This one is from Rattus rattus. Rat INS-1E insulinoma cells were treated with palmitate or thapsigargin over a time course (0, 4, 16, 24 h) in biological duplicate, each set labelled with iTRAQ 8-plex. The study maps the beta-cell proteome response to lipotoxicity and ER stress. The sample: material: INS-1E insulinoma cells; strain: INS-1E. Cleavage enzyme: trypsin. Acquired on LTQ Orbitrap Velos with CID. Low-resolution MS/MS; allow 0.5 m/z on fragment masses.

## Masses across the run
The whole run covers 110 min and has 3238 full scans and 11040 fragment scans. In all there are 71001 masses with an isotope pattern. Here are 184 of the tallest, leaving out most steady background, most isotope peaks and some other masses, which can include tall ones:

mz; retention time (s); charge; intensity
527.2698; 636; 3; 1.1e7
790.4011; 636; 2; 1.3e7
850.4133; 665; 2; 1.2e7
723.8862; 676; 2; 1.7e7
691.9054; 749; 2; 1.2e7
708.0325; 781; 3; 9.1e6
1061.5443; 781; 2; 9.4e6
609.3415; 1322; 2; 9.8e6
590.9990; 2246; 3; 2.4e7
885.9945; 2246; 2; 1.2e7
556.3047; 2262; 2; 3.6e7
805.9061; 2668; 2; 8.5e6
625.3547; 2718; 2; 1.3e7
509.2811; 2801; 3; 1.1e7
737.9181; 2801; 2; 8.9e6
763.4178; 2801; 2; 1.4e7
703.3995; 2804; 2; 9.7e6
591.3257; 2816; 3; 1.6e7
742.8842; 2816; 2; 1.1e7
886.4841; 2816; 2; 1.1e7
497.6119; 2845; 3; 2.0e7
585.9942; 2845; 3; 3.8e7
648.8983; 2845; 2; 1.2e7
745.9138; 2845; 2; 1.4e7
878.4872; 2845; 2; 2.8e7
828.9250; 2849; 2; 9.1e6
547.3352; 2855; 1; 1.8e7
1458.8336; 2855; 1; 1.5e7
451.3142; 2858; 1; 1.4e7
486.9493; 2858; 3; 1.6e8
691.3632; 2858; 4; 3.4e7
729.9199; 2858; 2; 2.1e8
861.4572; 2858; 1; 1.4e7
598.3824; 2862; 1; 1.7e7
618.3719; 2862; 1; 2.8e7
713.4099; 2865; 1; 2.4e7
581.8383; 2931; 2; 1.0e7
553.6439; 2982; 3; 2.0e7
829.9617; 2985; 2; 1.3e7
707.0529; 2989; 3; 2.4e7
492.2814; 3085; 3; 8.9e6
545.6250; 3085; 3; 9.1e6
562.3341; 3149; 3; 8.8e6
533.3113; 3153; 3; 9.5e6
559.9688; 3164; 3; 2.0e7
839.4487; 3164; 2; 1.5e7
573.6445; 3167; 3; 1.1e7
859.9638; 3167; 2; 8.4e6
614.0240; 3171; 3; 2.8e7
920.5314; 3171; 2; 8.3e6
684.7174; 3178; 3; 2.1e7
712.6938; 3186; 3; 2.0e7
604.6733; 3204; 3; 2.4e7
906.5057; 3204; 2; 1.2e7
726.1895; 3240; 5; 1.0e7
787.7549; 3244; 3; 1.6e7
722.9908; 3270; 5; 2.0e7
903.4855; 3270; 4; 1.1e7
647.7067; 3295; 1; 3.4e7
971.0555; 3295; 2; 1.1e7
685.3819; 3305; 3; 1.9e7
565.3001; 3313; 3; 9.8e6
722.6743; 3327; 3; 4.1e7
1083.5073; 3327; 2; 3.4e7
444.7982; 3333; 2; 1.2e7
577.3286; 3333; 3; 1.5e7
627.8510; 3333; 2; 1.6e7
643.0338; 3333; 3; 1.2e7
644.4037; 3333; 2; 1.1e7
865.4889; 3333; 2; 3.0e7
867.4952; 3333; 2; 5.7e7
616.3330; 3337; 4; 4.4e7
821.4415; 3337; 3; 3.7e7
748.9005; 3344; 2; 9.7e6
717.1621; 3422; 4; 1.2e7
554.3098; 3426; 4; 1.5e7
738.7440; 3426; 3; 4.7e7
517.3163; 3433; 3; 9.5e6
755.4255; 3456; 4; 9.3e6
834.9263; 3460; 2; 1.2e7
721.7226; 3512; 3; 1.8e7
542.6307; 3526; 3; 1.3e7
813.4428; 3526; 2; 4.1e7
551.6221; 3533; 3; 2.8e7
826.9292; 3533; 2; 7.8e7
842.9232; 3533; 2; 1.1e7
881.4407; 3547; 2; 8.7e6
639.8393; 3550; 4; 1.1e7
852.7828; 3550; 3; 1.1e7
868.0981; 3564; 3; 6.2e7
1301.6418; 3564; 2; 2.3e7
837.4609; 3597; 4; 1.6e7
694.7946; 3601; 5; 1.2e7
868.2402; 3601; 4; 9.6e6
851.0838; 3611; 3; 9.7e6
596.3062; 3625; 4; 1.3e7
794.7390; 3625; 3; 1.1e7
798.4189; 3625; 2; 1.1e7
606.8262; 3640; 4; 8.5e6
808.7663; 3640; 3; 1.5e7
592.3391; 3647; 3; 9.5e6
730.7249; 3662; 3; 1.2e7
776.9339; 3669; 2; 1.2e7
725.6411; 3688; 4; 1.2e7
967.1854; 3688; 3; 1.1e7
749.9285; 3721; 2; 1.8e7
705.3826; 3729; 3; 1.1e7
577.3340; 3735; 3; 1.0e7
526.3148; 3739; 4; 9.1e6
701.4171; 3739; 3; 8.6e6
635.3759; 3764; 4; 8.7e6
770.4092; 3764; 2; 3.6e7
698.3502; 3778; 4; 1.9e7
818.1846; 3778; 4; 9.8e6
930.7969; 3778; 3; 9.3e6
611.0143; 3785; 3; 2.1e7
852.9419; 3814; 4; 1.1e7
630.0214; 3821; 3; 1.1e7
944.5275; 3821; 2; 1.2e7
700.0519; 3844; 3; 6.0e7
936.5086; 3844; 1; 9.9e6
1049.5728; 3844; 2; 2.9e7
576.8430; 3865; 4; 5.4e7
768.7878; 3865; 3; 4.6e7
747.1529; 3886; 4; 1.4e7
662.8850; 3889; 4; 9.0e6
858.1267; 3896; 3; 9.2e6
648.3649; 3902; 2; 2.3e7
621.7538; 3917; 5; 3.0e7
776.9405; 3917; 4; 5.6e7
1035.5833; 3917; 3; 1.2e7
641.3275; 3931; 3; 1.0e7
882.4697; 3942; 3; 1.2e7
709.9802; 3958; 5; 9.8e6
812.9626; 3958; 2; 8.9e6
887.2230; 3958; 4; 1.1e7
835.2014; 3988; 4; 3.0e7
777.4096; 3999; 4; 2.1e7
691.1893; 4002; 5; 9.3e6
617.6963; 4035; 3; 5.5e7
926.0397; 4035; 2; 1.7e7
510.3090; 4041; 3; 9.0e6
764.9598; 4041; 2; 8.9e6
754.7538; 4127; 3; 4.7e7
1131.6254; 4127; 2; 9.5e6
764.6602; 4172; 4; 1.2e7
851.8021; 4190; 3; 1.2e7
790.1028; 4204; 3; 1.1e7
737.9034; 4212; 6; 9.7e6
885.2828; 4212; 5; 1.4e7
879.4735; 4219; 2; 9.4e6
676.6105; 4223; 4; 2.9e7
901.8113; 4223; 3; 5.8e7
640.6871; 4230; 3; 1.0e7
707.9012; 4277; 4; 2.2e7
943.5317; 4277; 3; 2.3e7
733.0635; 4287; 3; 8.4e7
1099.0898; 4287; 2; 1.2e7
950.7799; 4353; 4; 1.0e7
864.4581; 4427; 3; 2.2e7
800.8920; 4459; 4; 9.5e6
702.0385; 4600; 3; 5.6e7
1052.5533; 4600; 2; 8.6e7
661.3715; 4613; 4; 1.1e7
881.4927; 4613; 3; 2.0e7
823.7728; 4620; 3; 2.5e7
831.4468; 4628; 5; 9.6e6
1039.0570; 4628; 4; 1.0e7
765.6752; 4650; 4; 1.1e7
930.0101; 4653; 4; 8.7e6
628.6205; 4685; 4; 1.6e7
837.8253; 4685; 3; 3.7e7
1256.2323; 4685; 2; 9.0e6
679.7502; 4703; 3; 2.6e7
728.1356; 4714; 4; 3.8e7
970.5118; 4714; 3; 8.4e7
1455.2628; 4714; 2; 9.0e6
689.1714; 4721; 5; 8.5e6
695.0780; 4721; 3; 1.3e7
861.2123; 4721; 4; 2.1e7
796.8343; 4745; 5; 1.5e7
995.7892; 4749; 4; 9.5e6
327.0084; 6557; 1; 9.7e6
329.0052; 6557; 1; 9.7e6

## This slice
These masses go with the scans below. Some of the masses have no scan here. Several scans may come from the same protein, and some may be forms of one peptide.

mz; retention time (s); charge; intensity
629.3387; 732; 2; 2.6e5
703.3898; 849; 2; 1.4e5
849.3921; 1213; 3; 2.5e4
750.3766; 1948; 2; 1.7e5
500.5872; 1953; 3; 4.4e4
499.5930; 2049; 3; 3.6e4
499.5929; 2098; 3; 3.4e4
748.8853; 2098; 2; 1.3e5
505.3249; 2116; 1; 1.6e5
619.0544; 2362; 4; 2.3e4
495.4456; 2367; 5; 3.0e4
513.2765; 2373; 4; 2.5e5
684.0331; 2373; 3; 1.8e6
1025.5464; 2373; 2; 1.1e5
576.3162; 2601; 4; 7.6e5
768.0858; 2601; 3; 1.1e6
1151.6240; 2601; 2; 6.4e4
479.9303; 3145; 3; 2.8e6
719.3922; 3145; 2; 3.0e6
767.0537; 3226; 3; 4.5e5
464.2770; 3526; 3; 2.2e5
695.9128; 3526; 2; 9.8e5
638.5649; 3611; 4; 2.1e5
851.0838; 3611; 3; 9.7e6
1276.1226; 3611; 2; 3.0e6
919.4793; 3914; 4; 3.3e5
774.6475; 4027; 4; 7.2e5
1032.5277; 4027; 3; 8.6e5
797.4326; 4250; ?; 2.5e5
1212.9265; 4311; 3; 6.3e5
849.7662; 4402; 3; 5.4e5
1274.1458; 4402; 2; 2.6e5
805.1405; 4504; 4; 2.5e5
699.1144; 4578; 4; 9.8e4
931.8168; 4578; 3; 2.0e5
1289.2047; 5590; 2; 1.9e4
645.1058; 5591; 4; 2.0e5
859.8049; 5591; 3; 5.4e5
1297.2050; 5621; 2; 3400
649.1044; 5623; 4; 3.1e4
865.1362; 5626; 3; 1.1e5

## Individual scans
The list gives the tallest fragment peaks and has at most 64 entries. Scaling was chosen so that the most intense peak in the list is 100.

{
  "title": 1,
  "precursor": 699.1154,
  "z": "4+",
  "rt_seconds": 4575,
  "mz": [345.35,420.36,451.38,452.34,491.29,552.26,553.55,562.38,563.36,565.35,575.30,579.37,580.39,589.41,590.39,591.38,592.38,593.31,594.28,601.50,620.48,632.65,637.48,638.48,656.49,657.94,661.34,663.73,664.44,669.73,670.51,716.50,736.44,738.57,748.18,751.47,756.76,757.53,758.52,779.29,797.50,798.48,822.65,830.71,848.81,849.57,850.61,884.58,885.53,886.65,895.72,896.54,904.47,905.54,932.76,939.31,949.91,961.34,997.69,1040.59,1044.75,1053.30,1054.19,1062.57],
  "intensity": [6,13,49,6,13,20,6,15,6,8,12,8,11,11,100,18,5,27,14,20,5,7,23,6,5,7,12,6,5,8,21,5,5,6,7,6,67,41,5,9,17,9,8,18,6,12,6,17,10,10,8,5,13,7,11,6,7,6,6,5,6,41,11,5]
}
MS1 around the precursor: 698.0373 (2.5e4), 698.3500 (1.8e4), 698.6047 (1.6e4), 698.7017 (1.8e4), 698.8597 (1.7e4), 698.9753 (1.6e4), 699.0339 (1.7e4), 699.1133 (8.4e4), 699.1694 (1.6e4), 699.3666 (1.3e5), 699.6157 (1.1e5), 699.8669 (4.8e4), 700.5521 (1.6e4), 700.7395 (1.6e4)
Peaks accounted for:
451.38 y1 +K(itraq8)
580.39 y2 +E
637.48 y3 +G
797.50 y4 +C(cam)
884.58 y5 +S
997.69 y6 +L
601.50 y8²⁺ +GM(ox)
657.94 y9²⁺ +I
756.76 y11²⁺ +PT
830.71 y12²⁺ +F
932.76 y14²⁺ +GF
1053.30 y17²⁺ +PSG
420.36 b1 +(itraq8)-D
491.29 b2 +A
590.39 b3 +V
620.48 y3-NH3
562.38 a3 or y2-H2O
452.34 y1 isotope
591.38 b3 isotope
638.48 y3 isotope
798.48 y4 isotope
885.53 y5 isotope
Possible sequences:
  (itraq8)-DAVVPSGGFFPTIGM(ox)LSC(cam)GEK(itraq8), probability 99%
From: SPRY domain containing 3 (Spryd3, F1M7P8, Rattus norvegicus)

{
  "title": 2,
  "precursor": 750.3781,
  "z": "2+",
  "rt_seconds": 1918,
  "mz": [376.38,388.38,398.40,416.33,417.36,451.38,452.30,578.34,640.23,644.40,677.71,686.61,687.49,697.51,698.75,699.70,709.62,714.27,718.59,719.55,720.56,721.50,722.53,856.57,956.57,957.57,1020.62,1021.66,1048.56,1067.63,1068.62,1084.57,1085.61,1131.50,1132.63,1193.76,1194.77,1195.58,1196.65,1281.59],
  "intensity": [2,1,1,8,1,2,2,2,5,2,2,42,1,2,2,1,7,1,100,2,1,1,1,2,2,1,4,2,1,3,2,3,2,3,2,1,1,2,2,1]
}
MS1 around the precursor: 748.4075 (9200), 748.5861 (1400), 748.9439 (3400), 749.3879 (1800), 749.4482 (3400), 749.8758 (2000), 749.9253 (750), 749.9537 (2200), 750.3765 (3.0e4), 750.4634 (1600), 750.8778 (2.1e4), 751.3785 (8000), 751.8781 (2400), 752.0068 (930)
Peaks accounted for:
416.33 y3 +QLR
644.40 y5 +ID
452.30 b1 +(itraq8)-M(ox)
1084.57 b6
1067.63 b6-NH3
1195.58 b7-NH3
417.36 y3 isotope
1068.62 b6-NH3 isotope
1085.61 b6 isotope
1196.65 b7-NH3 isotope
Possible sequences:
  (itraq8)-M(ox)QM(ox)EIDQLR, probability 90%
From: Liprin-alpha-3 (Ppfia3, Q91Z79, Rattus norvegicus)

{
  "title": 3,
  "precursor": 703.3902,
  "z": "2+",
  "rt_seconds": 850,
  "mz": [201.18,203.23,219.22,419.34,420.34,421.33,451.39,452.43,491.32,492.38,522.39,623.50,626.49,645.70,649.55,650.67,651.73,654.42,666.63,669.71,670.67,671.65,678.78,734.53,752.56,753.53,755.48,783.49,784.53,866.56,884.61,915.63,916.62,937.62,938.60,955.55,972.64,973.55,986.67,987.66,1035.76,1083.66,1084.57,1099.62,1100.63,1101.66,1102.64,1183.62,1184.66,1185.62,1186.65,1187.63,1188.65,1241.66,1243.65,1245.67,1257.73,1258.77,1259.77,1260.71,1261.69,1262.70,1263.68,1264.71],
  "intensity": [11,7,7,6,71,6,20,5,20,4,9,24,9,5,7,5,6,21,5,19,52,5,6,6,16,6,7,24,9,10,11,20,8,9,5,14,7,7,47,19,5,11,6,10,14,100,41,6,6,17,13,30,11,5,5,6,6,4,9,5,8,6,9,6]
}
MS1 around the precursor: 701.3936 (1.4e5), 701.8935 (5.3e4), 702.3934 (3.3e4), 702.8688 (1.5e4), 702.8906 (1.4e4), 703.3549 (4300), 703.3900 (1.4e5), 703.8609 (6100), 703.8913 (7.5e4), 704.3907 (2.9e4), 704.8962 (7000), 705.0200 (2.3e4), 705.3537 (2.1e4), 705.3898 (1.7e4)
Peaks accounted for:
451.39 y1 +K(itraq8)
522.39 y2 +A
623.50 y3 +T
752.56 y4 +E
915.63 y5 +Y
986.67 y6 +A
420.34 b1 +(itraq8)-D
491.32 b2 +A
654.42 b3 +Y
783.49 b4 +E
884.61 b5 +T
955.55 b6 +A
734.53 y4-H2O
866.56 b5-H2O
937.62 b6-H2O
626.49 a3
755.48 a4
421.33 b1 isotope
452.43 y1 isotope
492.38 b2 isotope
753.53 y4 isotope
784.53 b4 isotope
916.62 y5 isotope
938.60 b6-H2O isotope
987.66 y6 isotope
Possible sequences:
  (itraq8)-DAYETAK(itraq8), probability 90%
From: Protein-serine/threonine kinase (Pdk3, A6IPZ9, Rattus norvegicus)

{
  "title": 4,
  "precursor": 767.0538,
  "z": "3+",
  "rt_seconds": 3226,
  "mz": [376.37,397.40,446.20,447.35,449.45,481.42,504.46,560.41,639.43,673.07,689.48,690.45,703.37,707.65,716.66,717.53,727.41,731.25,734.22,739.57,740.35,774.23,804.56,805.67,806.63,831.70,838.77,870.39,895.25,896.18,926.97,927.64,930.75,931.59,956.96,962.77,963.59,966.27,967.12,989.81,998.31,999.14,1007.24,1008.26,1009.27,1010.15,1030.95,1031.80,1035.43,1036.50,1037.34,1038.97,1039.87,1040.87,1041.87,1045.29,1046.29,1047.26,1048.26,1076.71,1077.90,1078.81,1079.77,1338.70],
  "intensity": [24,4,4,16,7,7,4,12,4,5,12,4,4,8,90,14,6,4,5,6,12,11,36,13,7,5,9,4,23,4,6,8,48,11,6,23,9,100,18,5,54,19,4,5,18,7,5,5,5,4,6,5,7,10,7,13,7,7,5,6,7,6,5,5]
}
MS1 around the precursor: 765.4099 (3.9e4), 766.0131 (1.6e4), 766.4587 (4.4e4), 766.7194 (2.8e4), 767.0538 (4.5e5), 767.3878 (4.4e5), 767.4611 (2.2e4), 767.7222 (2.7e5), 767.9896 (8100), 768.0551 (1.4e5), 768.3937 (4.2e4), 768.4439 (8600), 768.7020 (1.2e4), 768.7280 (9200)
Peaks accounted for:
481.42 y7²⁺
870.39 y15²⁺
926.97 y16²⁺ +L
962.77 y17²⁺ +A
376.37 b1 +(itraq8)-A
447.35 b2 +A
560.41 b3 +L
689.48 b4 +E
804.56 b5 +D
1338.70 b11
703.37 y5-NH3
690.45 b4 isotope
805.67 b5 isotope
Possible sequences:
  (itraq8)-AALEDSSGSSELQEIM(ox)RR, probability 90%
From: Epidermal growth factor receptor kinase substrate 8 (Eps8, F1M3L7, Rattus norvegicus)

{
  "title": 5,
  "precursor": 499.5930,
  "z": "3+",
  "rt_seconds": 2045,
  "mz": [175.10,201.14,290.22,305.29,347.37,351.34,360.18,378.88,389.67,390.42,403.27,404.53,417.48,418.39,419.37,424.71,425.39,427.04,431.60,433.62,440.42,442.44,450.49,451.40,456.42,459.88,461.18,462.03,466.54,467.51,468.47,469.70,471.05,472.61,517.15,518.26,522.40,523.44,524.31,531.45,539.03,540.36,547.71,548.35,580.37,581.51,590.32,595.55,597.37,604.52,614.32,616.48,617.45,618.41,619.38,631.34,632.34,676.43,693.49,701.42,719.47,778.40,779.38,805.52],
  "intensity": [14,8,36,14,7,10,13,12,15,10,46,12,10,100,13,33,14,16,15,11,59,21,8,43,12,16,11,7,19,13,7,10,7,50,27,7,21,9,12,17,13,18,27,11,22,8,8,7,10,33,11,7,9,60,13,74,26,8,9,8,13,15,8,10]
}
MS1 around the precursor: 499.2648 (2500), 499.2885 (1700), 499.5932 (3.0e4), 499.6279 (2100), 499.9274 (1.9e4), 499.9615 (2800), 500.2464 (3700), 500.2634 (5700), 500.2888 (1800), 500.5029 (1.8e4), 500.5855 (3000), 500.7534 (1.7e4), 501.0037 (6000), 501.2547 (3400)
Peaks accounted for:
175.10 y1 +R
290.22 y2 +D
403.27 y3 +I
631.34 y5 +NN
778.40 y6 +M(ox)
389.67 y6²⁺
440.42 y7²⁺ +T
540.36 y9²⁺ +AE
418.39 b1 +(itraq8)-L
618.41 b3 +AE
719.47 b4 +T
604.52 b8²⁺
701.42 b4-H2O
424.71 b5-H2O²⁺
595.55 b8-H2O²⁺
419.37 b1 isotope
619.38 b3 isotope
632.34 y5 isotope
779.38 y6 isotope
Possible sequences:
  (itraq8)-LAETM(ox)NNIDR, probability 99%
From: Formin-binding protein 1-like (Fnbp1l, Q2HWF0, Rattus norvegicus)

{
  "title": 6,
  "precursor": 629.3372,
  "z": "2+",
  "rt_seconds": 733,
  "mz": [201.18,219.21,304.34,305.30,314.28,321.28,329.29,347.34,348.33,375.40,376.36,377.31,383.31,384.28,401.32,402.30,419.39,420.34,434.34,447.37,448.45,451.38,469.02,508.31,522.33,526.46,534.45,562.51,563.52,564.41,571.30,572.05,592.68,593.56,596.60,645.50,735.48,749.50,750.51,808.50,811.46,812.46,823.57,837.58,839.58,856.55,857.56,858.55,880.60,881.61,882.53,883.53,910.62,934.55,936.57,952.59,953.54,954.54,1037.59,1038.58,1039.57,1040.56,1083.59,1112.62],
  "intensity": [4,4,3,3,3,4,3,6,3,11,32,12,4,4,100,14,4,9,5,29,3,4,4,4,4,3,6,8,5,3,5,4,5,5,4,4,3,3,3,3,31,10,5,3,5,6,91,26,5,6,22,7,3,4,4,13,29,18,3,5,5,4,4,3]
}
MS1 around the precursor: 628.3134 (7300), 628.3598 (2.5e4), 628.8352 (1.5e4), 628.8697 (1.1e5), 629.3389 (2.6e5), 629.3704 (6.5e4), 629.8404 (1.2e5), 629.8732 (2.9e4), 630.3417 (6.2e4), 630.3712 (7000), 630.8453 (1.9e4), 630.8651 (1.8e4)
Peaks accounted for:
304.34 y2 +ER
401.32 y3 +P
811.46 y7
882.53 y8 +A
376.36 b1 +(itraq8)-A
447.37 b2 +A
645.50 b4 +PT
857.56 b6 +PD
1083.59 b8 +PE
383.31 y3-H2O
526.46 b3-H2O
839.58 b6-H2O
936.57 b7-H2O
419.39 a2
402.30 y3 isotope
448.45 b2 isotope
812.46 y7 isotope
858.55 b6 isotope
883.53 y8 isotope
Possible sequences:
  (itraq8)-AAPTPDPER, probability 70%
From: U7 snRNA-associated Sm-like protein LSm11 (Lsm11, A6HDQ3, Rattus norvegicus), if the peptide is right

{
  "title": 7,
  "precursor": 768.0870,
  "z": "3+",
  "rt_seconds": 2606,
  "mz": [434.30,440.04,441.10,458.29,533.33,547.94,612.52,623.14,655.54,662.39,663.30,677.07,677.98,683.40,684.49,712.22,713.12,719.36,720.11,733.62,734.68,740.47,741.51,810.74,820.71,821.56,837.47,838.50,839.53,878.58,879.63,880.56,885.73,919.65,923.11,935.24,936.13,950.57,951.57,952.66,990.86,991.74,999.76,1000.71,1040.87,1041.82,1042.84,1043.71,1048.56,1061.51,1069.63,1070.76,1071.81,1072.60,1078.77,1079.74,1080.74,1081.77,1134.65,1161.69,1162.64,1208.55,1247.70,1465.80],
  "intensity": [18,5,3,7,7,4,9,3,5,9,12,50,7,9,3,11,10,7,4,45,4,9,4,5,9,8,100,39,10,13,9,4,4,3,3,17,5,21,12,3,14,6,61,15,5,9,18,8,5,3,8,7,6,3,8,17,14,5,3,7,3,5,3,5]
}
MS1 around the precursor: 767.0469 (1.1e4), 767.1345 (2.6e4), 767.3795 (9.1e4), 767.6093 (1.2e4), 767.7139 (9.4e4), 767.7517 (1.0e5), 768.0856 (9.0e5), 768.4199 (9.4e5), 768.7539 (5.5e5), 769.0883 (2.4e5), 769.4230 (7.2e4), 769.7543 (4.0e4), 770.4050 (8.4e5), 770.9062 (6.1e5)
Peaks accounted for:
458.29 y4
683.40 y6 +PQ
740.47 y7 +G
837.47 y8 +P
950.57 y9 +L
1079.74 y10 +E
1208.55 y11 +E
885.73 y13²⁺ +EK(itraq8)
935.24 y14²⁺ +V
434.30 b1 +(itraq8)-E
533.33 b2 +V
662.39 b3 +E
612.52 b5²⁺ +K(itraq8)E
677.07 b6²⁺ +E
1465.80 b7 +L
733.62 b7²⁺
810.74 b9²⁺ +PG
923.11 b11²⁺ +PQ
999.76 b13²⁺ +GP
684.49 y6 isotope
741.51 y7 isotope
838.50 y8 isotope
1080.74 y10 isotope
Possible sequences:
  (itraq8)-EVEK(itraq8)EELPGPQGPER, probability 99%
From: NudC domain containing 3 (Nudcd3, A0A8I6A4I4, Rattus norvegicus)

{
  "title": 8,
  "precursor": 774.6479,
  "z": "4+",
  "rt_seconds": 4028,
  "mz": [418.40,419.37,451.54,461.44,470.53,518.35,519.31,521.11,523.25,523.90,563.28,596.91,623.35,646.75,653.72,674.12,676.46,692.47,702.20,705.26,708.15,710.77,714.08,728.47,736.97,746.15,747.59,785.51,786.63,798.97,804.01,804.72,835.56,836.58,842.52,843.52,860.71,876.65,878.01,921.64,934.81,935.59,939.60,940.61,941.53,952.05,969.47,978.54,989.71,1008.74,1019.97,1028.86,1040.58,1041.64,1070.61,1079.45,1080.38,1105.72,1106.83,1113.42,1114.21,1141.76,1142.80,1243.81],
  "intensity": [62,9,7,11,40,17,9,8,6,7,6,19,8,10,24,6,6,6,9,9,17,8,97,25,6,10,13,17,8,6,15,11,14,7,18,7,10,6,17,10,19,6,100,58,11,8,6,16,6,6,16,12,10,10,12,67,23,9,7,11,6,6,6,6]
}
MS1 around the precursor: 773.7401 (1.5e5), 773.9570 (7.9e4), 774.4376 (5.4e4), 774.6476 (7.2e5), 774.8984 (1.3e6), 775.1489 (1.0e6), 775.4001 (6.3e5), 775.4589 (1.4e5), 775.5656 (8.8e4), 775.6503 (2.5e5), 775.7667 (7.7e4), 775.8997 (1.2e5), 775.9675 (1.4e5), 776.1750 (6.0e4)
Peaks accounted for:
518.35 y5
728.47 y7 +PI
785.51 y8 +G
842.52 y9 +G
939.60 y10 +P
470.53 y10²⁺
1040.58 y11 +T
1141.76 y12 +T
835.56 b5
418.40 b5²⁺
596.91 b8²⁺ +PIF
653.72 b9²⁺ +I
804.01 b12²⁺ +DAD
934.81 b14²⁺ +FN
1028.86 b16²⁺ +ST
1079.45 b17²⁺ +T
921.64 y10-H2O
692.47 a4
461.44 b1 or y4
786.63 y8 isotope
836.58 b5 isotope
843.52 y9 isotope
940.61 y10 isotope
Possible sequences:
  (itraq8)-RTGTDPIFIDADFNSTTPGGPIGGQTR, probability 99%
From: Surfeit locus protein 1 (Surf4, A0A8L2UMZ7, Rattus norvegicus)

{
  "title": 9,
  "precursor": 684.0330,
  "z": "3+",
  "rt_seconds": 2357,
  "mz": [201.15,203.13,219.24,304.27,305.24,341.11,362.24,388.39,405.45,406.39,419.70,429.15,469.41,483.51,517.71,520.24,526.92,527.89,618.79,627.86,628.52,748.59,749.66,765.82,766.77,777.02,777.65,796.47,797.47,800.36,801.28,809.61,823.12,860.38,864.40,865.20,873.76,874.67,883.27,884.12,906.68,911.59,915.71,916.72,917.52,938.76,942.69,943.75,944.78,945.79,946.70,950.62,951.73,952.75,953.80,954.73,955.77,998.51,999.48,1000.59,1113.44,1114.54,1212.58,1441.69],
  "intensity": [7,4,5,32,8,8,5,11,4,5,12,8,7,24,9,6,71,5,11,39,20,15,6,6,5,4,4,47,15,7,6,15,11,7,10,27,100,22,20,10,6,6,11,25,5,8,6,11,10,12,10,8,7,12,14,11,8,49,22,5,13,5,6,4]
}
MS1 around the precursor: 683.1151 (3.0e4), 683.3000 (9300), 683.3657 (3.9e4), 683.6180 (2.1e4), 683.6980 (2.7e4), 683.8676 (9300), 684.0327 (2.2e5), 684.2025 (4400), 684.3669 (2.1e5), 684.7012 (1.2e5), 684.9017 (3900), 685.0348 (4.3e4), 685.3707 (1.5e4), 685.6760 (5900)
Peaks accounted for:
304.27 y2 +ER
520.24 y4 +SE
796.47 y6 +LY
911.59 y7 +D
998.51 y8 +S
1113.44 y9 +D
1212.58 y10 +V
823.12 y11²⁺ +K(itraq8)
406.39 b1 +(itraq8)-T
419.70 b2²⁺ +K(itraq8)
469.41 b3²⁺ +V
526.92 b4²⁺ +D
627.86 b6²⁺ +SD
809.61 b9²⁺ +LYS
873.76 b10²⁺ +E
938.76 b11²⁺ +E
865.20 b10-H2O²⁺
797.47 y6 isotope
999.48 y8 isotope
1114.54 y9 isotope
Possible sequences:
  (itraq8)-TK(itraq8)VDSDLYSEER, probability 99%
From: Interferon gamma inducible protein, isoform CRA_a (Ifi47, A6HDU9, Rattus norvegicus)

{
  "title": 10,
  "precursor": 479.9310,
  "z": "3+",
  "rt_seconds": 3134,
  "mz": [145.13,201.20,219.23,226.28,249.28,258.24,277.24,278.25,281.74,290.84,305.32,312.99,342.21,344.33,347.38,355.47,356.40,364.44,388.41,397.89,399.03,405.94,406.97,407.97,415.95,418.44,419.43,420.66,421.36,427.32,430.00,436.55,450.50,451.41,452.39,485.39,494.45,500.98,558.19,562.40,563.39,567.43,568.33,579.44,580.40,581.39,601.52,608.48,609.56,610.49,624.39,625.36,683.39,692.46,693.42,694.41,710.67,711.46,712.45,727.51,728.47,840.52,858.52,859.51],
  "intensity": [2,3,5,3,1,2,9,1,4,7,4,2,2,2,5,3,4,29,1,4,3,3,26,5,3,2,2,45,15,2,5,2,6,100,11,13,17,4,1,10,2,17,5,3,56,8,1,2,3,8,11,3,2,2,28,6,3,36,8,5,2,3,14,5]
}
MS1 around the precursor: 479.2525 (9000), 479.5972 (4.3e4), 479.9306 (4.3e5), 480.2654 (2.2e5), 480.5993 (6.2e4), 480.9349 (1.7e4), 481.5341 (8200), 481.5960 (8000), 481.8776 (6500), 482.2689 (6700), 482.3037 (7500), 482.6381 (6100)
Peaks accounted for:
451.41 y1 +K(itraq8)
226.28 y1²⁺
580.40 y2 +E
290.84 y2²⁺
727.51 y3 +F
364.44 y3²⁺
567.43 b2 +(itraq8)-DF
624.39 b3 +G
711.46 b4 +S
356.40 b4²⁺
858.52 b5 +F
430.00 b5²⁺
494.45 b6²⁺ +E
562.40 y2-H2O
693.42 b4-H2O
840.52 b5-H2O
420.66 b5-H2O²⁺
485.39 b6-H2O²⁺
452.39 y1 isotope
563.39 y2-H2O isotope
568.33 b2 isotope
581.39 y2 isotope
625.36 b3 isotope
694.41 b4-H2O isotope
712.45 b4 isotope
728.47 y3 isotope
859.51 b5 isotope
Possible sequences:
  (itraq8)-DFGSFEK(itraq8), probability 98%
From: Superoxide dismutase [Mn], mitochondrial (Sod2, P07895, Rattus norvegicus)

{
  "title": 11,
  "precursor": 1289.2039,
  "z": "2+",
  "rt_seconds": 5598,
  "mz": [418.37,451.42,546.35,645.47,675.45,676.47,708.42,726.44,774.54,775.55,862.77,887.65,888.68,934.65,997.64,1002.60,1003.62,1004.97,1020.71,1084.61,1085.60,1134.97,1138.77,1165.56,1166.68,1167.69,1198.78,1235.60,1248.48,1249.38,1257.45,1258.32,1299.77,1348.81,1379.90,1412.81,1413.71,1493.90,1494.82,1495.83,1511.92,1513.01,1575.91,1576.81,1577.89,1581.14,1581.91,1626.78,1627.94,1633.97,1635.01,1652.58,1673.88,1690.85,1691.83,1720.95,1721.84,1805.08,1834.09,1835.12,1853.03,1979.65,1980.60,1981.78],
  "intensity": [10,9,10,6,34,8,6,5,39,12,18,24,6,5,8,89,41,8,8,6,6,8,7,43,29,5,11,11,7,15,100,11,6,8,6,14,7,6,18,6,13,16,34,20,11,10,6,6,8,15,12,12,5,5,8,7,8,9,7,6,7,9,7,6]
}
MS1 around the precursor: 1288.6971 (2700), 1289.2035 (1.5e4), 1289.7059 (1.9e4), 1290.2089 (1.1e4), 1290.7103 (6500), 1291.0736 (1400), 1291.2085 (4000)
Peaks accounted for:
451.42 y1 +K(itraq8)
726.44 y3 +QM(ox)
997.64 y6 +ASL
1084.61 y7 +S
1198.78 y8 +N
1299.77 y9 +T
1412.81 y10 +L
1575.91 y11 +Y
1690.85 y12 +D
418.37 b1 +(itraq8)-L
546.35 b2 +Q
675.45 b3 +E
774.54 b4 +V
887.65 b5 +L
1002.60 b6 +D
1165.56 b7 +Y
1379.90 b9 +LT
1493.90 b10 +N
708.42 y3-H2O
1673.88 y12-NH3
1633.97 b12-H2O
1720.95 b13-H2O
1834.09 b14-H2O
676.47 b3 isotope
775.55 b4 isotope
888.68 b5 isotope
1003.62 b6 isotope
1166.68 b7 isotope
1413.71 y10 isotope
1576.81 y11 isotope
1635.01 b12-H2O isotope
1721.84 b13-H2O isotope
Possible sequences:
  (itraq8)-LQEVLDYLTNSASLQM(ox)K(itraq8), probability 99%
From: NEDD8-activating enzyme E1 catalytic subunit (Uba3, Q99MI7, Rattus norvegicus)

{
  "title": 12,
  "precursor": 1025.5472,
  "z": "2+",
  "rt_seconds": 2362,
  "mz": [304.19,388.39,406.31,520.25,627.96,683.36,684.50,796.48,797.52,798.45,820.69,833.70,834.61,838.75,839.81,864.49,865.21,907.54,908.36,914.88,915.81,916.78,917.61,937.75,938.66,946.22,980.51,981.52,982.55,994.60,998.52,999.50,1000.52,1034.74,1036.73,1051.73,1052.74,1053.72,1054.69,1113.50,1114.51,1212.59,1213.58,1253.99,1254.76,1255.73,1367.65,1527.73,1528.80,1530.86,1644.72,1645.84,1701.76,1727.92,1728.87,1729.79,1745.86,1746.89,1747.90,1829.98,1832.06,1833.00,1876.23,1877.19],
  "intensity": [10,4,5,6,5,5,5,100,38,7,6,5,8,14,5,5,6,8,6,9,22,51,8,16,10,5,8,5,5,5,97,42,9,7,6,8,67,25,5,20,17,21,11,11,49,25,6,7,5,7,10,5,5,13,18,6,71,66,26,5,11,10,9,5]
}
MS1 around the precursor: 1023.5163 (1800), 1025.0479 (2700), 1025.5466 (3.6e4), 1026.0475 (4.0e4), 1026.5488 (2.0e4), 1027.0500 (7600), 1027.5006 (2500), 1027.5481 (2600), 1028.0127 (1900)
Same neutral mass as scan 9, at another charge and at about the same time. Recurring here: scan 9's b1, b6²⁺, y2, y4, y6, y8, y9 and y10.
Peaks accounted for:
304.19 y2 +ER
520.25 y4 +SE
683.36 y5 +Y
796.48 y6 +L
998.52 y8 +SD
1113.50 y9 +D
1212.59 y10 +V
1644.72 y11 +K(itraq8)
406.31 b1 +(itraq8)-T
838.75 b2 +K(itraq8)
937.75 b3 +V
1052.74 b4 +D
1254.76 b6 +SD
627.96 b6²⁺
684.50 b7²⁺ +L
1530.86 b8 +Y
1876.23 b11 +SEE
980.51 y8-H2O
820.69 b2-H2O
1034.74 b4-H2O
1728.87 b10-H2O
797.52 y6 isotope
839.81 b2 isotope
938.66 b3 isotope
999.50 y8 isotope
1053.72 b4 isotope
1114.51 y9 isotope
1213.58 y10 isotope
1255.73 b6 isotope
1645.84 y11 isotope
1729.79 b10-H2O isotope
1877.19 b11 isotope
Possible sequences:
  (itraq8)-TK(itraq8)VDSDLYSEER, probability 99%
From: Interferon gamma inducible protein, isoform CRA_a (Ifi47, A6HDU9, Rattus norvegicus)

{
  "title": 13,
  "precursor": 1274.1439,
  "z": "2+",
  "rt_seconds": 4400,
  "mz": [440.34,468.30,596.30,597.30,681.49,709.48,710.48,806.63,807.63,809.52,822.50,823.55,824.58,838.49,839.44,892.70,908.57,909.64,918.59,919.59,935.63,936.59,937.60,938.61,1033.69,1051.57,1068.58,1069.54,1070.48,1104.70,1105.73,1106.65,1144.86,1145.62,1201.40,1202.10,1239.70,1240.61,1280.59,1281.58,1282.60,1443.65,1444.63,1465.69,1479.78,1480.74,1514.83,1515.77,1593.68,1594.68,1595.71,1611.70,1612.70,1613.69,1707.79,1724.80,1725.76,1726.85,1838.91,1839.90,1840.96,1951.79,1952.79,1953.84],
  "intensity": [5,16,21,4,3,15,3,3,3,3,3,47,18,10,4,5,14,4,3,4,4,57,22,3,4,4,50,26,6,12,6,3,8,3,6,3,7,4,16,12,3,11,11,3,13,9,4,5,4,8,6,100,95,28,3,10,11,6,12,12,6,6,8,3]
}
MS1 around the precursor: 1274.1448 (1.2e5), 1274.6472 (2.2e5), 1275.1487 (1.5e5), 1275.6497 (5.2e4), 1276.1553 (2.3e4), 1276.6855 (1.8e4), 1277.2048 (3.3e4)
Peaks accounted for:
838.49 y6
1068.58 y8 +TE
1280.59 y10 +PD
1443.65 y11 +Y
1514.83 y12 +A
1611.70 y13 +P
1724.80 y14 +L
1838.91 y15 +N
468.30 b1 +(itraq8)-Y
596.30 b2 +Q
709.48 b3 +L
823.55 b4 +N
936.59 b5 +L
1033.69 b6 +P
1104.70 b7 +A
1479.78 b10 +YPD
1144.86 b16²⁺
1051.57 y8-NH3
1593.68 y13-H2O
1594.68 y13-NH3
1707.79 y14-NH3
918.59 b5-H2O
919.59 b5-NH3
440.34 a1
681.49 a3
908.57 a5
1239.70 a8
597.30 b2 isotope
710.48 b3 isotope
824.58 b4 isotope
839.44 y6 isotope
937.60 b5 isotope
1069.54 y8 isotope
1105.73 b7 isotope
1281.58 y10 isotope
1444.63 y11 isotope
1480.74 b10 isotope
1595.71 y13-NH3 isotope
1612.70 y13 isotope
1725.76 y14 isotope
1839.90 y15 isotope
Possible sequences:
  (itraq8)-YQLNLPAYPDTEC(cam)VYRLQ, probability 99%
From: NAD(P)H-hydrate epimerase (Naxe, B0BNM1, Rattus norvegicus)

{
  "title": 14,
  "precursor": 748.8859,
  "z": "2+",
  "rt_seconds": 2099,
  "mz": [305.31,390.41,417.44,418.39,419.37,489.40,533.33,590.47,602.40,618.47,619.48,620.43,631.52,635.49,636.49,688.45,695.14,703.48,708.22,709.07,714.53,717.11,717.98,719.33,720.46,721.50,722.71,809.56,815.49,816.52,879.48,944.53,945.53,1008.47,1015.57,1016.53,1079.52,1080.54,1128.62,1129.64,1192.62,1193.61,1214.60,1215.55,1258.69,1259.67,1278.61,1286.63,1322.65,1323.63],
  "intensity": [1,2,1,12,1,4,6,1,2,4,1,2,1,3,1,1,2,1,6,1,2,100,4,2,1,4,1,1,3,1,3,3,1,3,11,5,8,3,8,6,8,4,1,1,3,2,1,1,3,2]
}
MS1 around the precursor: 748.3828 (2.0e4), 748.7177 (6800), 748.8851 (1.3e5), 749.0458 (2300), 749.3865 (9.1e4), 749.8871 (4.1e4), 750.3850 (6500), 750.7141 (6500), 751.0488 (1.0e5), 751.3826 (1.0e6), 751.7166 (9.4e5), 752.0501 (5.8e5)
Peaks accounted for:
879.48 y7
1008.47 y8 +E
1079.52 y9 +A
418.39 b1 +(itraq8)-L
489.40 b2 +A
618.47 b3 +E
1322.65 b9
390.41 a1
419.37 b1 isotope
619.48 b3 isotope
1080.54 y9 isotope
1323.63 b9 isotope
Possible sequences:
  (itraq8)-LAETM(ox)NNIDR, probability 90%
From: Formin-binding protein 1-like (Fnbp1l, Q2HWF0, Rattus norvegicus)

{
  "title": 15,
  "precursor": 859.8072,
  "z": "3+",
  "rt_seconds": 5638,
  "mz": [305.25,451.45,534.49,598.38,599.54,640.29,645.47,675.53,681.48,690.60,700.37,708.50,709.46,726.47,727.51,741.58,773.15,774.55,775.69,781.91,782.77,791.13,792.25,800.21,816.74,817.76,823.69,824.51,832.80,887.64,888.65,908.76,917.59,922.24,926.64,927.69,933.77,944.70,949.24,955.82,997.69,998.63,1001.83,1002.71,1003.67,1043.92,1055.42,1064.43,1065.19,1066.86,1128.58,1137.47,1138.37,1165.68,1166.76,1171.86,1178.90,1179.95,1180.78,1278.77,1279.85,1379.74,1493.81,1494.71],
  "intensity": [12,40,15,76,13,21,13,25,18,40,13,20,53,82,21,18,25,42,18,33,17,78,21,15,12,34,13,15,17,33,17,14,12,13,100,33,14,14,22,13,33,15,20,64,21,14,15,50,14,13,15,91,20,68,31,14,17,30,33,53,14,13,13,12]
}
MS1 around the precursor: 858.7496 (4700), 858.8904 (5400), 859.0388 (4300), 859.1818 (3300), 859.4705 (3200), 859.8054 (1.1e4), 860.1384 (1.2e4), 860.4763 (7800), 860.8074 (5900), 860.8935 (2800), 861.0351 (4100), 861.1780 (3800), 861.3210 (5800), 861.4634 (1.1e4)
Same neutral mass as scan 11, at another charge. Shared peaks include that scan's b5, b6, b7, b9, b10, y1, y3 and y6.
Peaks accounted for:
451.45 y1 +K(itraq8)
598.38 y2 +M(ox)
726.47 y3 +Q
926.64 y5 +SL
997.69 y6 +A
675.53 b3 +(itraq8)-LQE
774.55 b4 +V
887.64 b5 +L
1002.71 b6 +D
1165.68 b7 +Y
1278.77 b8 +L
640.29 b8²⁺
1379.74 b9 +T
690.60 b9²⁺
1493.81 b10 +N
791.13 b11²⁺ +S
1064.43 b16²⁺
708.50 y3-H2O
709.46 y3-NH3
681.48 b9-H2O²⁺
817.76 b12-H2O²⁺
917.59 b14-H2O²⁺
599.54 y2 isotope
727.51 y3 isotope
775.69 b4 isotope
888.65 b5 isotope
927.69 y5 isotope
998.63 y6 isotope
1003.67 b6 isotope
1166.76 b7 isotope
1279.85 b8 isotope
1494.71 b10 isotope
Possible sequences:
  (itraq8)-LQEVLDYLTNSASLQM(ox)K(itraq8), probability 99%
From: NEDD8-activating enzyme E1 catalytic subunit (Uba3, Q99MI7, Rattus norvegicus)

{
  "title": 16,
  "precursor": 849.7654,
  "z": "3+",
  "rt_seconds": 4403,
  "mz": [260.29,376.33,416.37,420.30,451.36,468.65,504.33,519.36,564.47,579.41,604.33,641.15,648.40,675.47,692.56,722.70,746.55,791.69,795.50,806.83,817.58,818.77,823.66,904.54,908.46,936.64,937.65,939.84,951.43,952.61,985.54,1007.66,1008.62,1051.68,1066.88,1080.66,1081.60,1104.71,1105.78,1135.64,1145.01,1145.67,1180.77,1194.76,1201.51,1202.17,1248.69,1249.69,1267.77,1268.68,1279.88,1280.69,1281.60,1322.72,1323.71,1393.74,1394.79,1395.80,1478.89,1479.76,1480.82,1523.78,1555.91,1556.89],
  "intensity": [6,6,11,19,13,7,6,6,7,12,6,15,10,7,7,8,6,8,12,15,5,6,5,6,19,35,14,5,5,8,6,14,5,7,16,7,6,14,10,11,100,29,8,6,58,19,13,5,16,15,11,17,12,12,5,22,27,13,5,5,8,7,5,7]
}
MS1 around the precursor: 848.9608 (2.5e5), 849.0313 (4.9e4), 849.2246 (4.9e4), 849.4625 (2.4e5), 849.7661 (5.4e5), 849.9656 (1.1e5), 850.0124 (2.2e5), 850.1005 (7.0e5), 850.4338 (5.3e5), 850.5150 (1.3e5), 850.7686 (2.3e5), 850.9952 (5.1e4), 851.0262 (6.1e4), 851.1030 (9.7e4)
The same neutral mass as scan 13, in a different charge state and at about the same time. The peaks in common include scan 13's b4, b5, b7, b16²⁺ and y10.
Peaks accounted for:
260.29 y2 +LQ
416.37 y3 +R
579.41 y4 +Y
1280.69 y10
641.15 y10²⁺
722.70 y11²⁺ +Y
806.83 y13²⁺ +PA
823.66 b4
936.64 b5 +L
1104.71 b7 +PA
1267.77 b8 +Y
1066.88 b15²⁺
1145.01 b16²⁺ +R
1201.51 b17²⁺ +L
1135.64 b16-H2O²⁺
795.50 a4
937.65 b5 isotope
1105.78 b7 isotope
1268.68 b8 isotope
1281.60 y10 isotope
Possible sequences:
  (itraq8)-YQLNLPAYPDTEC(cam)VYRLQ, probability 99%
From: NAD(P)H-hydrate epimerase (Naxe, B0BNM1, Rattus norvegicus)

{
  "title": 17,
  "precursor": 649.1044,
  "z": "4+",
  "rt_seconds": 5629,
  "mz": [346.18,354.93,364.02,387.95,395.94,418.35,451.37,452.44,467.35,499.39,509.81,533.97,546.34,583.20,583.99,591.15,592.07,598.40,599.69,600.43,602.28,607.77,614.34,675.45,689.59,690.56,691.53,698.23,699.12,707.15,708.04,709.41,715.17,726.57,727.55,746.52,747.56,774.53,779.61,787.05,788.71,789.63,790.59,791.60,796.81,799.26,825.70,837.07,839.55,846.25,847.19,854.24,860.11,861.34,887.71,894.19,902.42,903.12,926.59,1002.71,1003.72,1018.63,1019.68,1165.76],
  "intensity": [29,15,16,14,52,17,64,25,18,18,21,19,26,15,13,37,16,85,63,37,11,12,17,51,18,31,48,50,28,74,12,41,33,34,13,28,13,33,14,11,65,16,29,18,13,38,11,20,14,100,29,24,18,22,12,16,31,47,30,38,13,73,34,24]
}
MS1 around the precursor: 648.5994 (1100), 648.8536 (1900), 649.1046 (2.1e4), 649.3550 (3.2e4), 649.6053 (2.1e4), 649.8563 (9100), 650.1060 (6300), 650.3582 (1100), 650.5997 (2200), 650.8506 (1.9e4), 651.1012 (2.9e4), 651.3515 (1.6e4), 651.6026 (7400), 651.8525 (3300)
Relative to scan 15, the neutral mass is about 15.99 Da heavier. The peaks in common include that scan's b3, b4, b5, b6, b7, b9²⁺ and y1. Moved by the same mass: scan 15's y2 to 614.34.
Peaks accounted for:
451.37 y1 +K(itraq8)
614.34 y2 +M(diox)
607.77 y8²⁺
715.17 y10²⁺ +LT
796.81 y11²⁺ +Y
854.24 y12²⁺ +D
418.35 b1 +(itraq8)-L
546.34 b2 +Q
675.45 b3 +E
774.53 b4 +V
887.71 b5 +L
1002.71 b6 +D
1165.76 b7 +Y
690.56 b9²⁺ +LT
926.59 b14²⁺
746.52 a4
452.44 y1 isotope
1003.72 b6 isotope
Possible sequences:
  (itraq8)-LQEVLDYLTNSASLQM(diox)K(itraq8), probability 90%
From: NEDD8-activating enzyme E1 catalytic subunit (Uba3, Q99MI7, Rattus norvegicus)

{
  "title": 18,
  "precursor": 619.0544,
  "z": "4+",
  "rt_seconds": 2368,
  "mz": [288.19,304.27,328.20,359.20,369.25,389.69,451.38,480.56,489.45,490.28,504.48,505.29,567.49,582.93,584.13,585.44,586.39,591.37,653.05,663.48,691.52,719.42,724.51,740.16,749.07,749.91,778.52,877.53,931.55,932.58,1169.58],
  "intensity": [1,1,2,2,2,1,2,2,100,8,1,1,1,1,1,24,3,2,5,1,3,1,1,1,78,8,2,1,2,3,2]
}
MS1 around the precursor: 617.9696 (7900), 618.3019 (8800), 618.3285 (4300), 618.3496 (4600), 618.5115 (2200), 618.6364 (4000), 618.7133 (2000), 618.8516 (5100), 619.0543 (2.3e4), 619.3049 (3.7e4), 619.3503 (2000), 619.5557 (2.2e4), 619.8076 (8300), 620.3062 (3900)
Peaks accounted for:
489.45 y8²⁺
653.05 y11²⁺ +PDD
1169.58 b7
585.44 b7²⁺
691.52 b9²⁺ +PD
749.07 b10²⁺ +D
Possible sequences:
  (itraq8)-SRDDLYDPDDPRDLPHSR, probability 90%
From: Lipolysis-stimulated lipoprotein receptor (Lsr, Q9WU74, Rattus norvegicus)

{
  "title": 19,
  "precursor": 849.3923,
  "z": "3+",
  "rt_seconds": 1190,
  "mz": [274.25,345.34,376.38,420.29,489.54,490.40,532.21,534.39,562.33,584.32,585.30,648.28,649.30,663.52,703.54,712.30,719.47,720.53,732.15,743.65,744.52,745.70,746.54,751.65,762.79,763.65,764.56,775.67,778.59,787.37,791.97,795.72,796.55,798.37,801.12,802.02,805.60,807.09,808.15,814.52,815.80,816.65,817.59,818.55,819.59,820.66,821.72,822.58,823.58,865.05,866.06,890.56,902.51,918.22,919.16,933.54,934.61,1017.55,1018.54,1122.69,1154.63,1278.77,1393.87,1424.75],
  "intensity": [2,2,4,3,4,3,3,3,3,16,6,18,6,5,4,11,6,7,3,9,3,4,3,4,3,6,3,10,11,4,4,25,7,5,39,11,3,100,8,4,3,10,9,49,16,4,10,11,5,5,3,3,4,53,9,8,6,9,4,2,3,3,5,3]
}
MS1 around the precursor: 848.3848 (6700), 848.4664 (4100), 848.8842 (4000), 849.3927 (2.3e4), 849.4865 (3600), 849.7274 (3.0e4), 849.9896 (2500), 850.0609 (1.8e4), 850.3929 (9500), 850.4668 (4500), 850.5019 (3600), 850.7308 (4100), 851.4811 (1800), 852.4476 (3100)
Peaks accounted for: none
Possible sequences: no confident match

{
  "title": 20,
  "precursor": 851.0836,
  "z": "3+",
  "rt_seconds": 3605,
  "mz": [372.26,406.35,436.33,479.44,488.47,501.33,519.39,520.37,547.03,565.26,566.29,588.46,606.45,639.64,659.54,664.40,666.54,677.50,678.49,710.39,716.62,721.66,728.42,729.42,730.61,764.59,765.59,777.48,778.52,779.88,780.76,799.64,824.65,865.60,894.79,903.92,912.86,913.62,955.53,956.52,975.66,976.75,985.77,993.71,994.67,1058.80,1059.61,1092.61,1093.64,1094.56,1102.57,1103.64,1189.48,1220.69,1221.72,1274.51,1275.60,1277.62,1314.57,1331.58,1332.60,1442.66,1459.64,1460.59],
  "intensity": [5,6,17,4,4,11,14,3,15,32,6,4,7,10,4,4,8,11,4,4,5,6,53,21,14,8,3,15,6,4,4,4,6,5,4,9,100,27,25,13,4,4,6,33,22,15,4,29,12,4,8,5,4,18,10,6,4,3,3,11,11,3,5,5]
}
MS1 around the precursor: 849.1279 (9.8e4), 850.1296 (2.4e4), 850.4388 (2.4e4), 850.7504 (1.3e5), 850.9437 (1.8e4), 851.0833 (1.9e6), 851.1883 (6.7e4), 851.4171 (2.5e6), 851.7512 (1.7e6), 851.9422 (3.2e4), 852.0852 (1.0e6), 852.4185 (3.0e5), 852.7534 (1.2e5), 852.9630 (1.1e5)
Peaks accounted for:
436.33 y3 +NM(ox)R
565.26 y4 +E
728.42 y5 +Y
955.53 y7 +NL
1102.57 y8 +F
1274.51 y10 +GD
1331.58 y11 +G
666.54 y11²⁺
1459.64 y12 +Q
779.88 y13²⁺ +V
894.79 y15²⁺ +TQ
406.35 b1 +(itraq8)-T
519.39 b2 +I
606.45 b3 +S
677.50 b4 +A
764.59 b5 +S
865.60 b6 +T
993.71 b7 +Q
1092.61 b8 +V
547.03 b8²⁺
1220.69 b9 +Q
1277.62 b10 +G
639.64 b10²⁺
912.86 b15²⁺
1058.80 b17²⁺ +YE
710.39 y5-H2O
1314.57 y11-NH3
1442.66 y12-NH3
501.33 b2-H2O
588.46 b3-H2O
975.66 b7-H2O
716.62 b12-H2O²⁺
520.37 b2 isotope
566.29 y4 isotope
678.49 b4 isotope
729.42 y5 isotope
765.59 b5 isotope
956.52 y7 isotope
994.67 b7 isotope
1093.64 b8 isotope
1103.64 y8 isotope
1221.72 b9 isotope
1275.60 y10 isotope
1332.60 y11 isotope
1460.59 y12 isotope
Possible sequences:
  (itraq8)-TISASTQVQGGDFNLYENM(ox)R, probability 99%
From: Dihydropyrimidinase-related protein 5 (Dpysl5, Q9JHU0, Rattus norvegicus)

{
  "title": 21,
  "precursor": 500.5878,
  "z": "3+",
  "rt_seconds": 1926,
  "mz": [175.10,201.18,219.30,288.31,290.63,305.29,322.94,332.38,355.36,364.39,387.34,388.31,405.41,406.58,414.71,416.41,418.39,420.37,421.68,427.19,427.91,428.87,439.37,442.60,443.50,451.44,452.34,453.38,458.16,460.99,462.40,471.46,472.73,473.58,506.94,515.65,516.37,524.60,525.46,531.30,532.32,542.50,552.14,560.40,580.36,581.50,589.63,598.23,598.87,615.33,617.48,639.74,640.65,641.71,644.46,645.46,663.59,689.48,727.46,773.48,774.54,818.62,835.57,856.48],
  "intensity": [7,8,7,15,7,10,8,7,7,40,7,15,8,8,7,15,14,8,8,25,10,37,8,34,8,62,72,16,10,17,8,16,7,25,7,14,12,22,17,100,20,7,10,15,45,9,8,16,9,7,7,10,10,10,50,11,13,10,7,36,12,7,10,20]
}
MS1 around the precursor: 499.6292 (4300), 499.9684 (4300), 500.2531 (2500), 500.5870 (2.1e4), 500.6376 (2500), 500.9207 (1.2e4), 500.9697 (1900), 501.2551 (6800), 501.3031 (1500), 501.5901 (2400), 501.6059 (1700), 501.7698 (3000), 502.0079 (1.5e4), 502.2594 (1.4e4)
The same neutral mass as scan 2, in a different charge state and at about the same time. Recurring here: scan 2's b1, y3 and y5.
Peaks accounted for:
175.10 y1 +R
288.31 y2 +L
416.41 y3 +Q
531.30 y4 +D
644.46 y5 +I
322.94 y5²⁺
773.48 y6 +E
387.34 y6²⁺
460.99 y7²⁺ +M(ox)
452.34 b1 +(itraq8)-M(ox)
580.36 b2 +Q
727.46 b3 +M(ox)
364.39 b3²⁺
856.48 b4 +E
428.87 b4²⁺
663.59 b8²⁺
453.38 b1 isotope
532.32 y4 isotope
581.50 b2 isotope
645.46 y5 isotope
774.54 y6 isotope
Possible sequences:
  (itraq8)-M(ox)QM(ox)EIDQLR, probability 99%
From: Liprin-alpha-3 (Ppfia3, Q91Z79, Rattus norvegicus)

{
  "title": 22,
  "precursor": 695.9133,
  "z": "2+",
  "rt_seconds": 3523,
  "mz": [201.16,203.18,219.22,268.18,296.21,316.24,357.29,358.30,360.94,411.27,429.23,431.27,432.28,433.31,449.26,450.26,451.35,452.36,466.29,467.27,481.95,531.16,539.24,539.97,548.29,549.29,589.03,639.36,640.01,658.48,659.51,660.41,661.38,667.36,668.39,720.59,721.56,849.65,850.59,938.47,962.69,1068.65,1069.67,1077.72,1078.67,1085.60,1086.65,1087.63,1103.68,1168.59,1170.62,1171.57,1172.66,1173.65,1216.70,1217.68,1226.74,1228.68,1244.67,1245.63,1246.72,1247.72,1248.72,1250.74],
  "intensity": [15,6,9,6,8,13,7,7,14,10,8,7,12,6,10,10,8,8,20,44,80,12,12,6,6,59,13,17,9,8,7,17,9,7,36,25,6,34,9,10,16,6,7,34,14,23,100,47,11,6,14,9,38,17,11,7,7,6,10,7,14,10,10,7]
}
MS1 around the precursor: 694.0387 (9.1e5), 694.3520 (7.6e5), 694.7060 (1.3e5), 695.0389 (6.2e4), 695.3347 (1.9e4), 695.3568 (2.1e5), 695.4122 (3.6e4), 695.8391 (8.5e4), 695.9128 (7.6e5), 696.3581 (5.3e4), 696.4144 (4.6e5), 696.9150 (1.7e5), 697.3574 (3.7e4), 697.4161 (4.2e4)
Peaks accounted for:
720.59 y3 +K(itraq8)LR
849.65 y4 +E
962.69 y5 +L
481.95 y5²⁺
1077.72 y6 +D
589.03 y7²⁺ +V
639.36 y8²⁺ +T
429.23 b4
1103.68 b7 +LEK(itraq8)
1216.70 b8 +L
296.21 b3-H2O
411.27 b4-H2O
1085.60 b7-H2O
1086.65 b7-NH3
721.56 y3 isotope
850.59 y4 isotope
1078.67 y6 isotope
1087.63 b7-NH3 isotope
1217.68 b8 isotope
Possible sequences:
  (ac)-ATVDLEK(itraq8)LR, probability 99%
From: ATP-dependent 6-phosphofructokinase, liver type (Pfkl, P30835, Rattus norvegicus)

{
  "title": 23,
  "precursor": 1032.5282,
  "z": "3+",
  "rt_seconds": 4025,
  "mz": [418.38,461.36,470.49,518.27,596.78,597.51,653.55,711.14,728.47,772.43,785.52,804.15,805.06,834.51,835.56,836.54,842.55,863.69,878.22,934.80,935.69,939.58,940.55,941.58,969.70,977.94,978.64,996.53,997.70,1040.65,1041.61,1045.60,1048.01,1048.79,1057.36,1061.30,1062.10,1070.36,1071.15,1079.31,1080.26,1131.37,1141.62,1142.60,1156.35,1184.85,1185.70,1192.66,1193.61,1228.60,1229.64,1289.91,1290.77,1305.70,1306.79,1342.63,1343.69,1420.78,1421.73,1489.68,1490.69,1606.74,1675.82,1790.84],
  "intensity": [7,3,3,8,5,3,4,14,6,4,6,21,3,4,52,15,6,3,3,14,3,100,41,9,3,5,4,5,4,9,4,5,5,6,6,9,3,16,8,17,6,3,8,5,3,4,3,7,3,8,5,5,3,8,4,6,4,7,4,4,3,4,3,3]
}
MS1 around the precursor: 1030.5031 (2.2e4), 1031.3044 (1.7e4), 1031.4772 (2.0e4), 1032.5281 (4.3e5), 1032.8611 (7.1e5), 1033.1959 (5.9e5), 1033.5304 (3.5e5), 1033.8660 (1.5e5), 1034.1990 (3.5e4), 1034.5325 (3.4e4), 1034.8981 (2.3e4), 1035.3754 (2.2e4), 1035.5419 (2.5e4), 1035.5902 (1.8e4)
Same neutral mass as scan 8, at another charge and at about the same time. The peaks in common include scan 8's y5, y7, y8, y9, y10, y10²⁺, y11 and y12.
Peaks accounted for:
518.27 y5
728.47 y7 +PI
785.52 y8 +G
842.55 y9 +G
939.58 y10 +P
470.49 y10²⁺
1040.65 y11 +T
1141.62 y12 +T
1228.60 y13 +S
1342.63 y14 +N
1489.68 y15 +F
1675.82 y17 +AD
1790.84 y18 +D
1131.37 y22²⁺
835.56 b5
418.38 b5²⁺
1045.60 b7 +PI
1192.66 b8 +F
1305.70 b9 +I
653.55 b9²⁺
1420.78 b10 +D
711.14 b10²⁺
1606.74 b12 +AD
804.15 b12²⁺
934.80 b14²⁺ +FN
977.94 b15²⁺ +S
1079.31 b17²⁺ +TT
1156.35 b19²⁺ +PG
1184.85 b20²⁺ +G
1289.91 b22²⁺ +PI
1070.36 b17-H2O²⁺
836.54 b5 isotope
940.55 y10 isotope
1041.61 y11 isotope
1142.60 y12 isotope
1193.61 b8 isotope
1229.64 y13 isotope
1306.79 b9 isotope
1343.69 y14 isotope
1421.73 b10 isotope
1490.69 y15 isotope
Possible sequences:
  (itraq8)-RTGTDPIFIDADFNSTTPGGPIGGQTR, probability 99%
From: Surfeit locus protein 1 (Surf4, A0A8L2UMZ7, Rattus norvegicus)

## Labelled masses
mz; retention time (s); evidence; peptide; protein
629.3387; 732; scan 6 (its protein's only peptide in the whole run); (itraq8)-AAPTPDPER (uncertain); Lsm11, if the peptide is right (rests on one peptide)
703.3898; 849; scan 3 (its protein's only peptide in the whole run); (itraq8)-DAYETAK(itraq8); Pdk3 (rests on one peptide)
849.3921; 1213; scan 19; unknown; -
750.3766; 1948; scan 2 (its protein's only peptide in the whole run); (itraq8)-M(ox)QM(ox)EIDQLR; Ppfia3 (rests on one peptide)
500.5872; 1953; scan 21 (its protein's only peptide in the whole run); (itraq8)-M(ox)QM(ox)EIDQLR; Ppfia3 (rests on one peptide)
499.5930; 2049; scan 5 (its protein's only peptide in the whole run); (itraq8)-LAETM(ox)NNIDR; Fnbp1l (rests on one peptide)
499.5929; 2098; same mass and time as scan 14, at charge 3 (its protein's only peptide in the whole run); (itraq8)-LAETM(ox)NNIDR; Fnbp1l (rests on one peptide)
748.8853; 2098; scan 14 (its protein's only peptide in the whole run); (itraq8)-LAETM(ox)NNIDR; Fnbp1l (rests on one peptide)
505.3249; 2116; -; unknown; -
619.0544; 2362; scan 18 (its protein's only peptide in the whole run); (itraq8)-SRDDLYDPDDPRDLPHSR; Lsr (rests on one peptide)
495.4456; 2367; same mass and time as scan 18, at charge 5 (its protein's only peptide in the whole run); (itraq8)-SRDDLYDPDDPRDLPHSR; Lsr (rests on one peptide)
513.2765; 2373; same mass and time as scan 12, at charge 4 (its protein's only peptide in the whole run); (itraq8)-TK(itraq8)VDSDLYSEER; Ifi47 (rests on one peptide)
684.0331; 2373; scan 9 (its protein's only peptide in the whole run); (itraq8)-TK(itraq8)VDSDLYSEER; Ifi47 (rests on one peptide)
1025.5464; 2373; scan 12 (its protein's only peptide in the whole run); (itraq8)-TK(itraq8)VDSDLYSEER; Ifi47 (rests on one peptide)
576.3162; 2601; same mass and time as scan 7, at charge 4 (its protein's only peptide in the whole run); (itraq8)-EVEK(itraq8)EELPGPQGPER; Nudcd3 (rests on one peptide)
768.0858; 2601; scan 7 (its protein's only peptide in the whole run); (itraq8)-EVEK(itraq8)EELPGPQGPER; Nudcd3 (rests on one peptide)
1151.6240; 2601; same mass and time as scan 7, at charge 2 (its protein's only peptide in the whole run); (itraq8)-EVEK(itraq8)EELPGPQGPER; Nudcd3 (rests on one peptide)
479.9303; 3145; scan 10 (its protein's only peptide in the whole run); (itraq8)-DFGSFEK(itraq8); Sod2 (rests on one peptide)
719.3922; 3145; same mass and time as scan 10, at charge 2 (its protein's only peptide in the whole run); (itraq8)-DFGSFEK(itraq8); Sod2 (rests on one peptide)
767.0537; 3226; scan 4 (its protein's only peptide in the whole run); (itraq8)-AALEDSSGSSELQEIM(ox)RR; Eps8 (rests on one peptide)
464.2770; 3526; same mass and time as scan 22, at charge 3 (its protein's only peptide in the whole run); (ac)-ATVDLEK(itraq8)LR; Pfkl (rests on one peptide)
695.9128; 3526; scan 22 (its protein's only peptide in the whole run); (ac)-ATVDLEK(itraq8)LR; Pfkl (rests on one peptide)
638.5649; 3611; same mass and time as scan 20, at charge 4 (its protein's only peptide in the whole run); (itraq8)-TISASTQVQGGDFNLYENM(ox)R; Dpysl5 (rests on one peptide)
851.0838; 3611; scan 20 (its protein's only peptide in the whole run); (itraq8)-TISASTQVQGGDFNLYENM(ox)R; Dpysl5 (rests on one peptide)
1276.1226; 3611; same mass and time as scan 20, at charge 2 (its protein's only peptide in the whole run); (itraq8)-TISASTQVQGGDFNLYENM(ox)R; Dpysl5 (rests on one peptide)
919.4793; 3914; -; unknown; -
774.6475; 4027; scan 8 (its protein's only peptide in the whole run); (itraq8)-RTGTDPIFIDADFNSTTPGGPIGGQTR; Surf4 (rests on one peptide)
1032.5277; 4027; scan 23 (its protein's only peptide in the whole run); (itraq8)-RTGTDPIFIDADFNSTTPGGPIGGQTR; Surf4 (rests on one peptide)
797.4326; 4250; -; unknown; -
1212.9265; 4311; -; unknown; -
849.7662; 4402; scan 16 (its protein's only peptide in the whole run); (itraq8)-YQLNLPAYPDTEC(cam)VYRLQ; Naxe (rests on one peptide)
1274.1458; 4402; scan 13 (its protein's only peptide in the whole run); (itraq8)-YQLNLPAYPDTEC(cam)VYRLQ; Naxe (rests on one peptide)
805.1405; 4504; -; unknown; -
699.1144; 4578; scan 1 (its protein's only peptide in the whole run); (itraq8)-DAVVPSGGFFPTIGM(ox)LSC(cam)GEK(itraq8); Spryd3 (rests on one peptide)
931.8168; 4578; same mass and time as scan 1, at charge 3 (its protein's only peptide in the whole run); (itraq8)-DAVVPSGGFFPTIGM(ox)LSC(cam)GEK(itraq8); Spryd3 (rests on one peptide)
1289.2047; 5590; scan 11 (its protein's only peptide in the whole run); (itraq8)-LQEVLDYLTNSASLQM(ox)K(itraq8); Uba3 (rests on one peptide)
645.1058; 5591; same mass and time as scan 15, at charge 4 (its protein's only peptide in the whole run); (itraq8)-LQEVLDYLTNSASLQM(ox)K(itraq8); Uba3 (rests on one peptide)
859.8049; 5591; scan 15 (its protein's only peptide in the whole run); (itraq8)-LQEVLDYLTNSASLQM(ox)K(itraq8); Uba3 (rests on one peptide)
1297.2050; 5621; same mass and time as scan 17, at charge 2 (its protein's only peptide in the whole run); (itraq8)-LQEVLDYLTNSASLQM(diox)K(itraq8); Uba3 (rests on one peptide)
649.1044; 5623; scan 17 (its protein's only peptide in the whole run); (itraq8)-LQEVLDYLTNSASLQM(diox)K(itraq8); Uba3 (rests on one peptide)
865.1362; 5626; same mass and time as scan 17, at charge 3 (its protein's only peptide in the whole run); (itraq8)-LQEVLDYLTNSASLQM(diox)K(itraq8); Uba3 (rests on one peptide)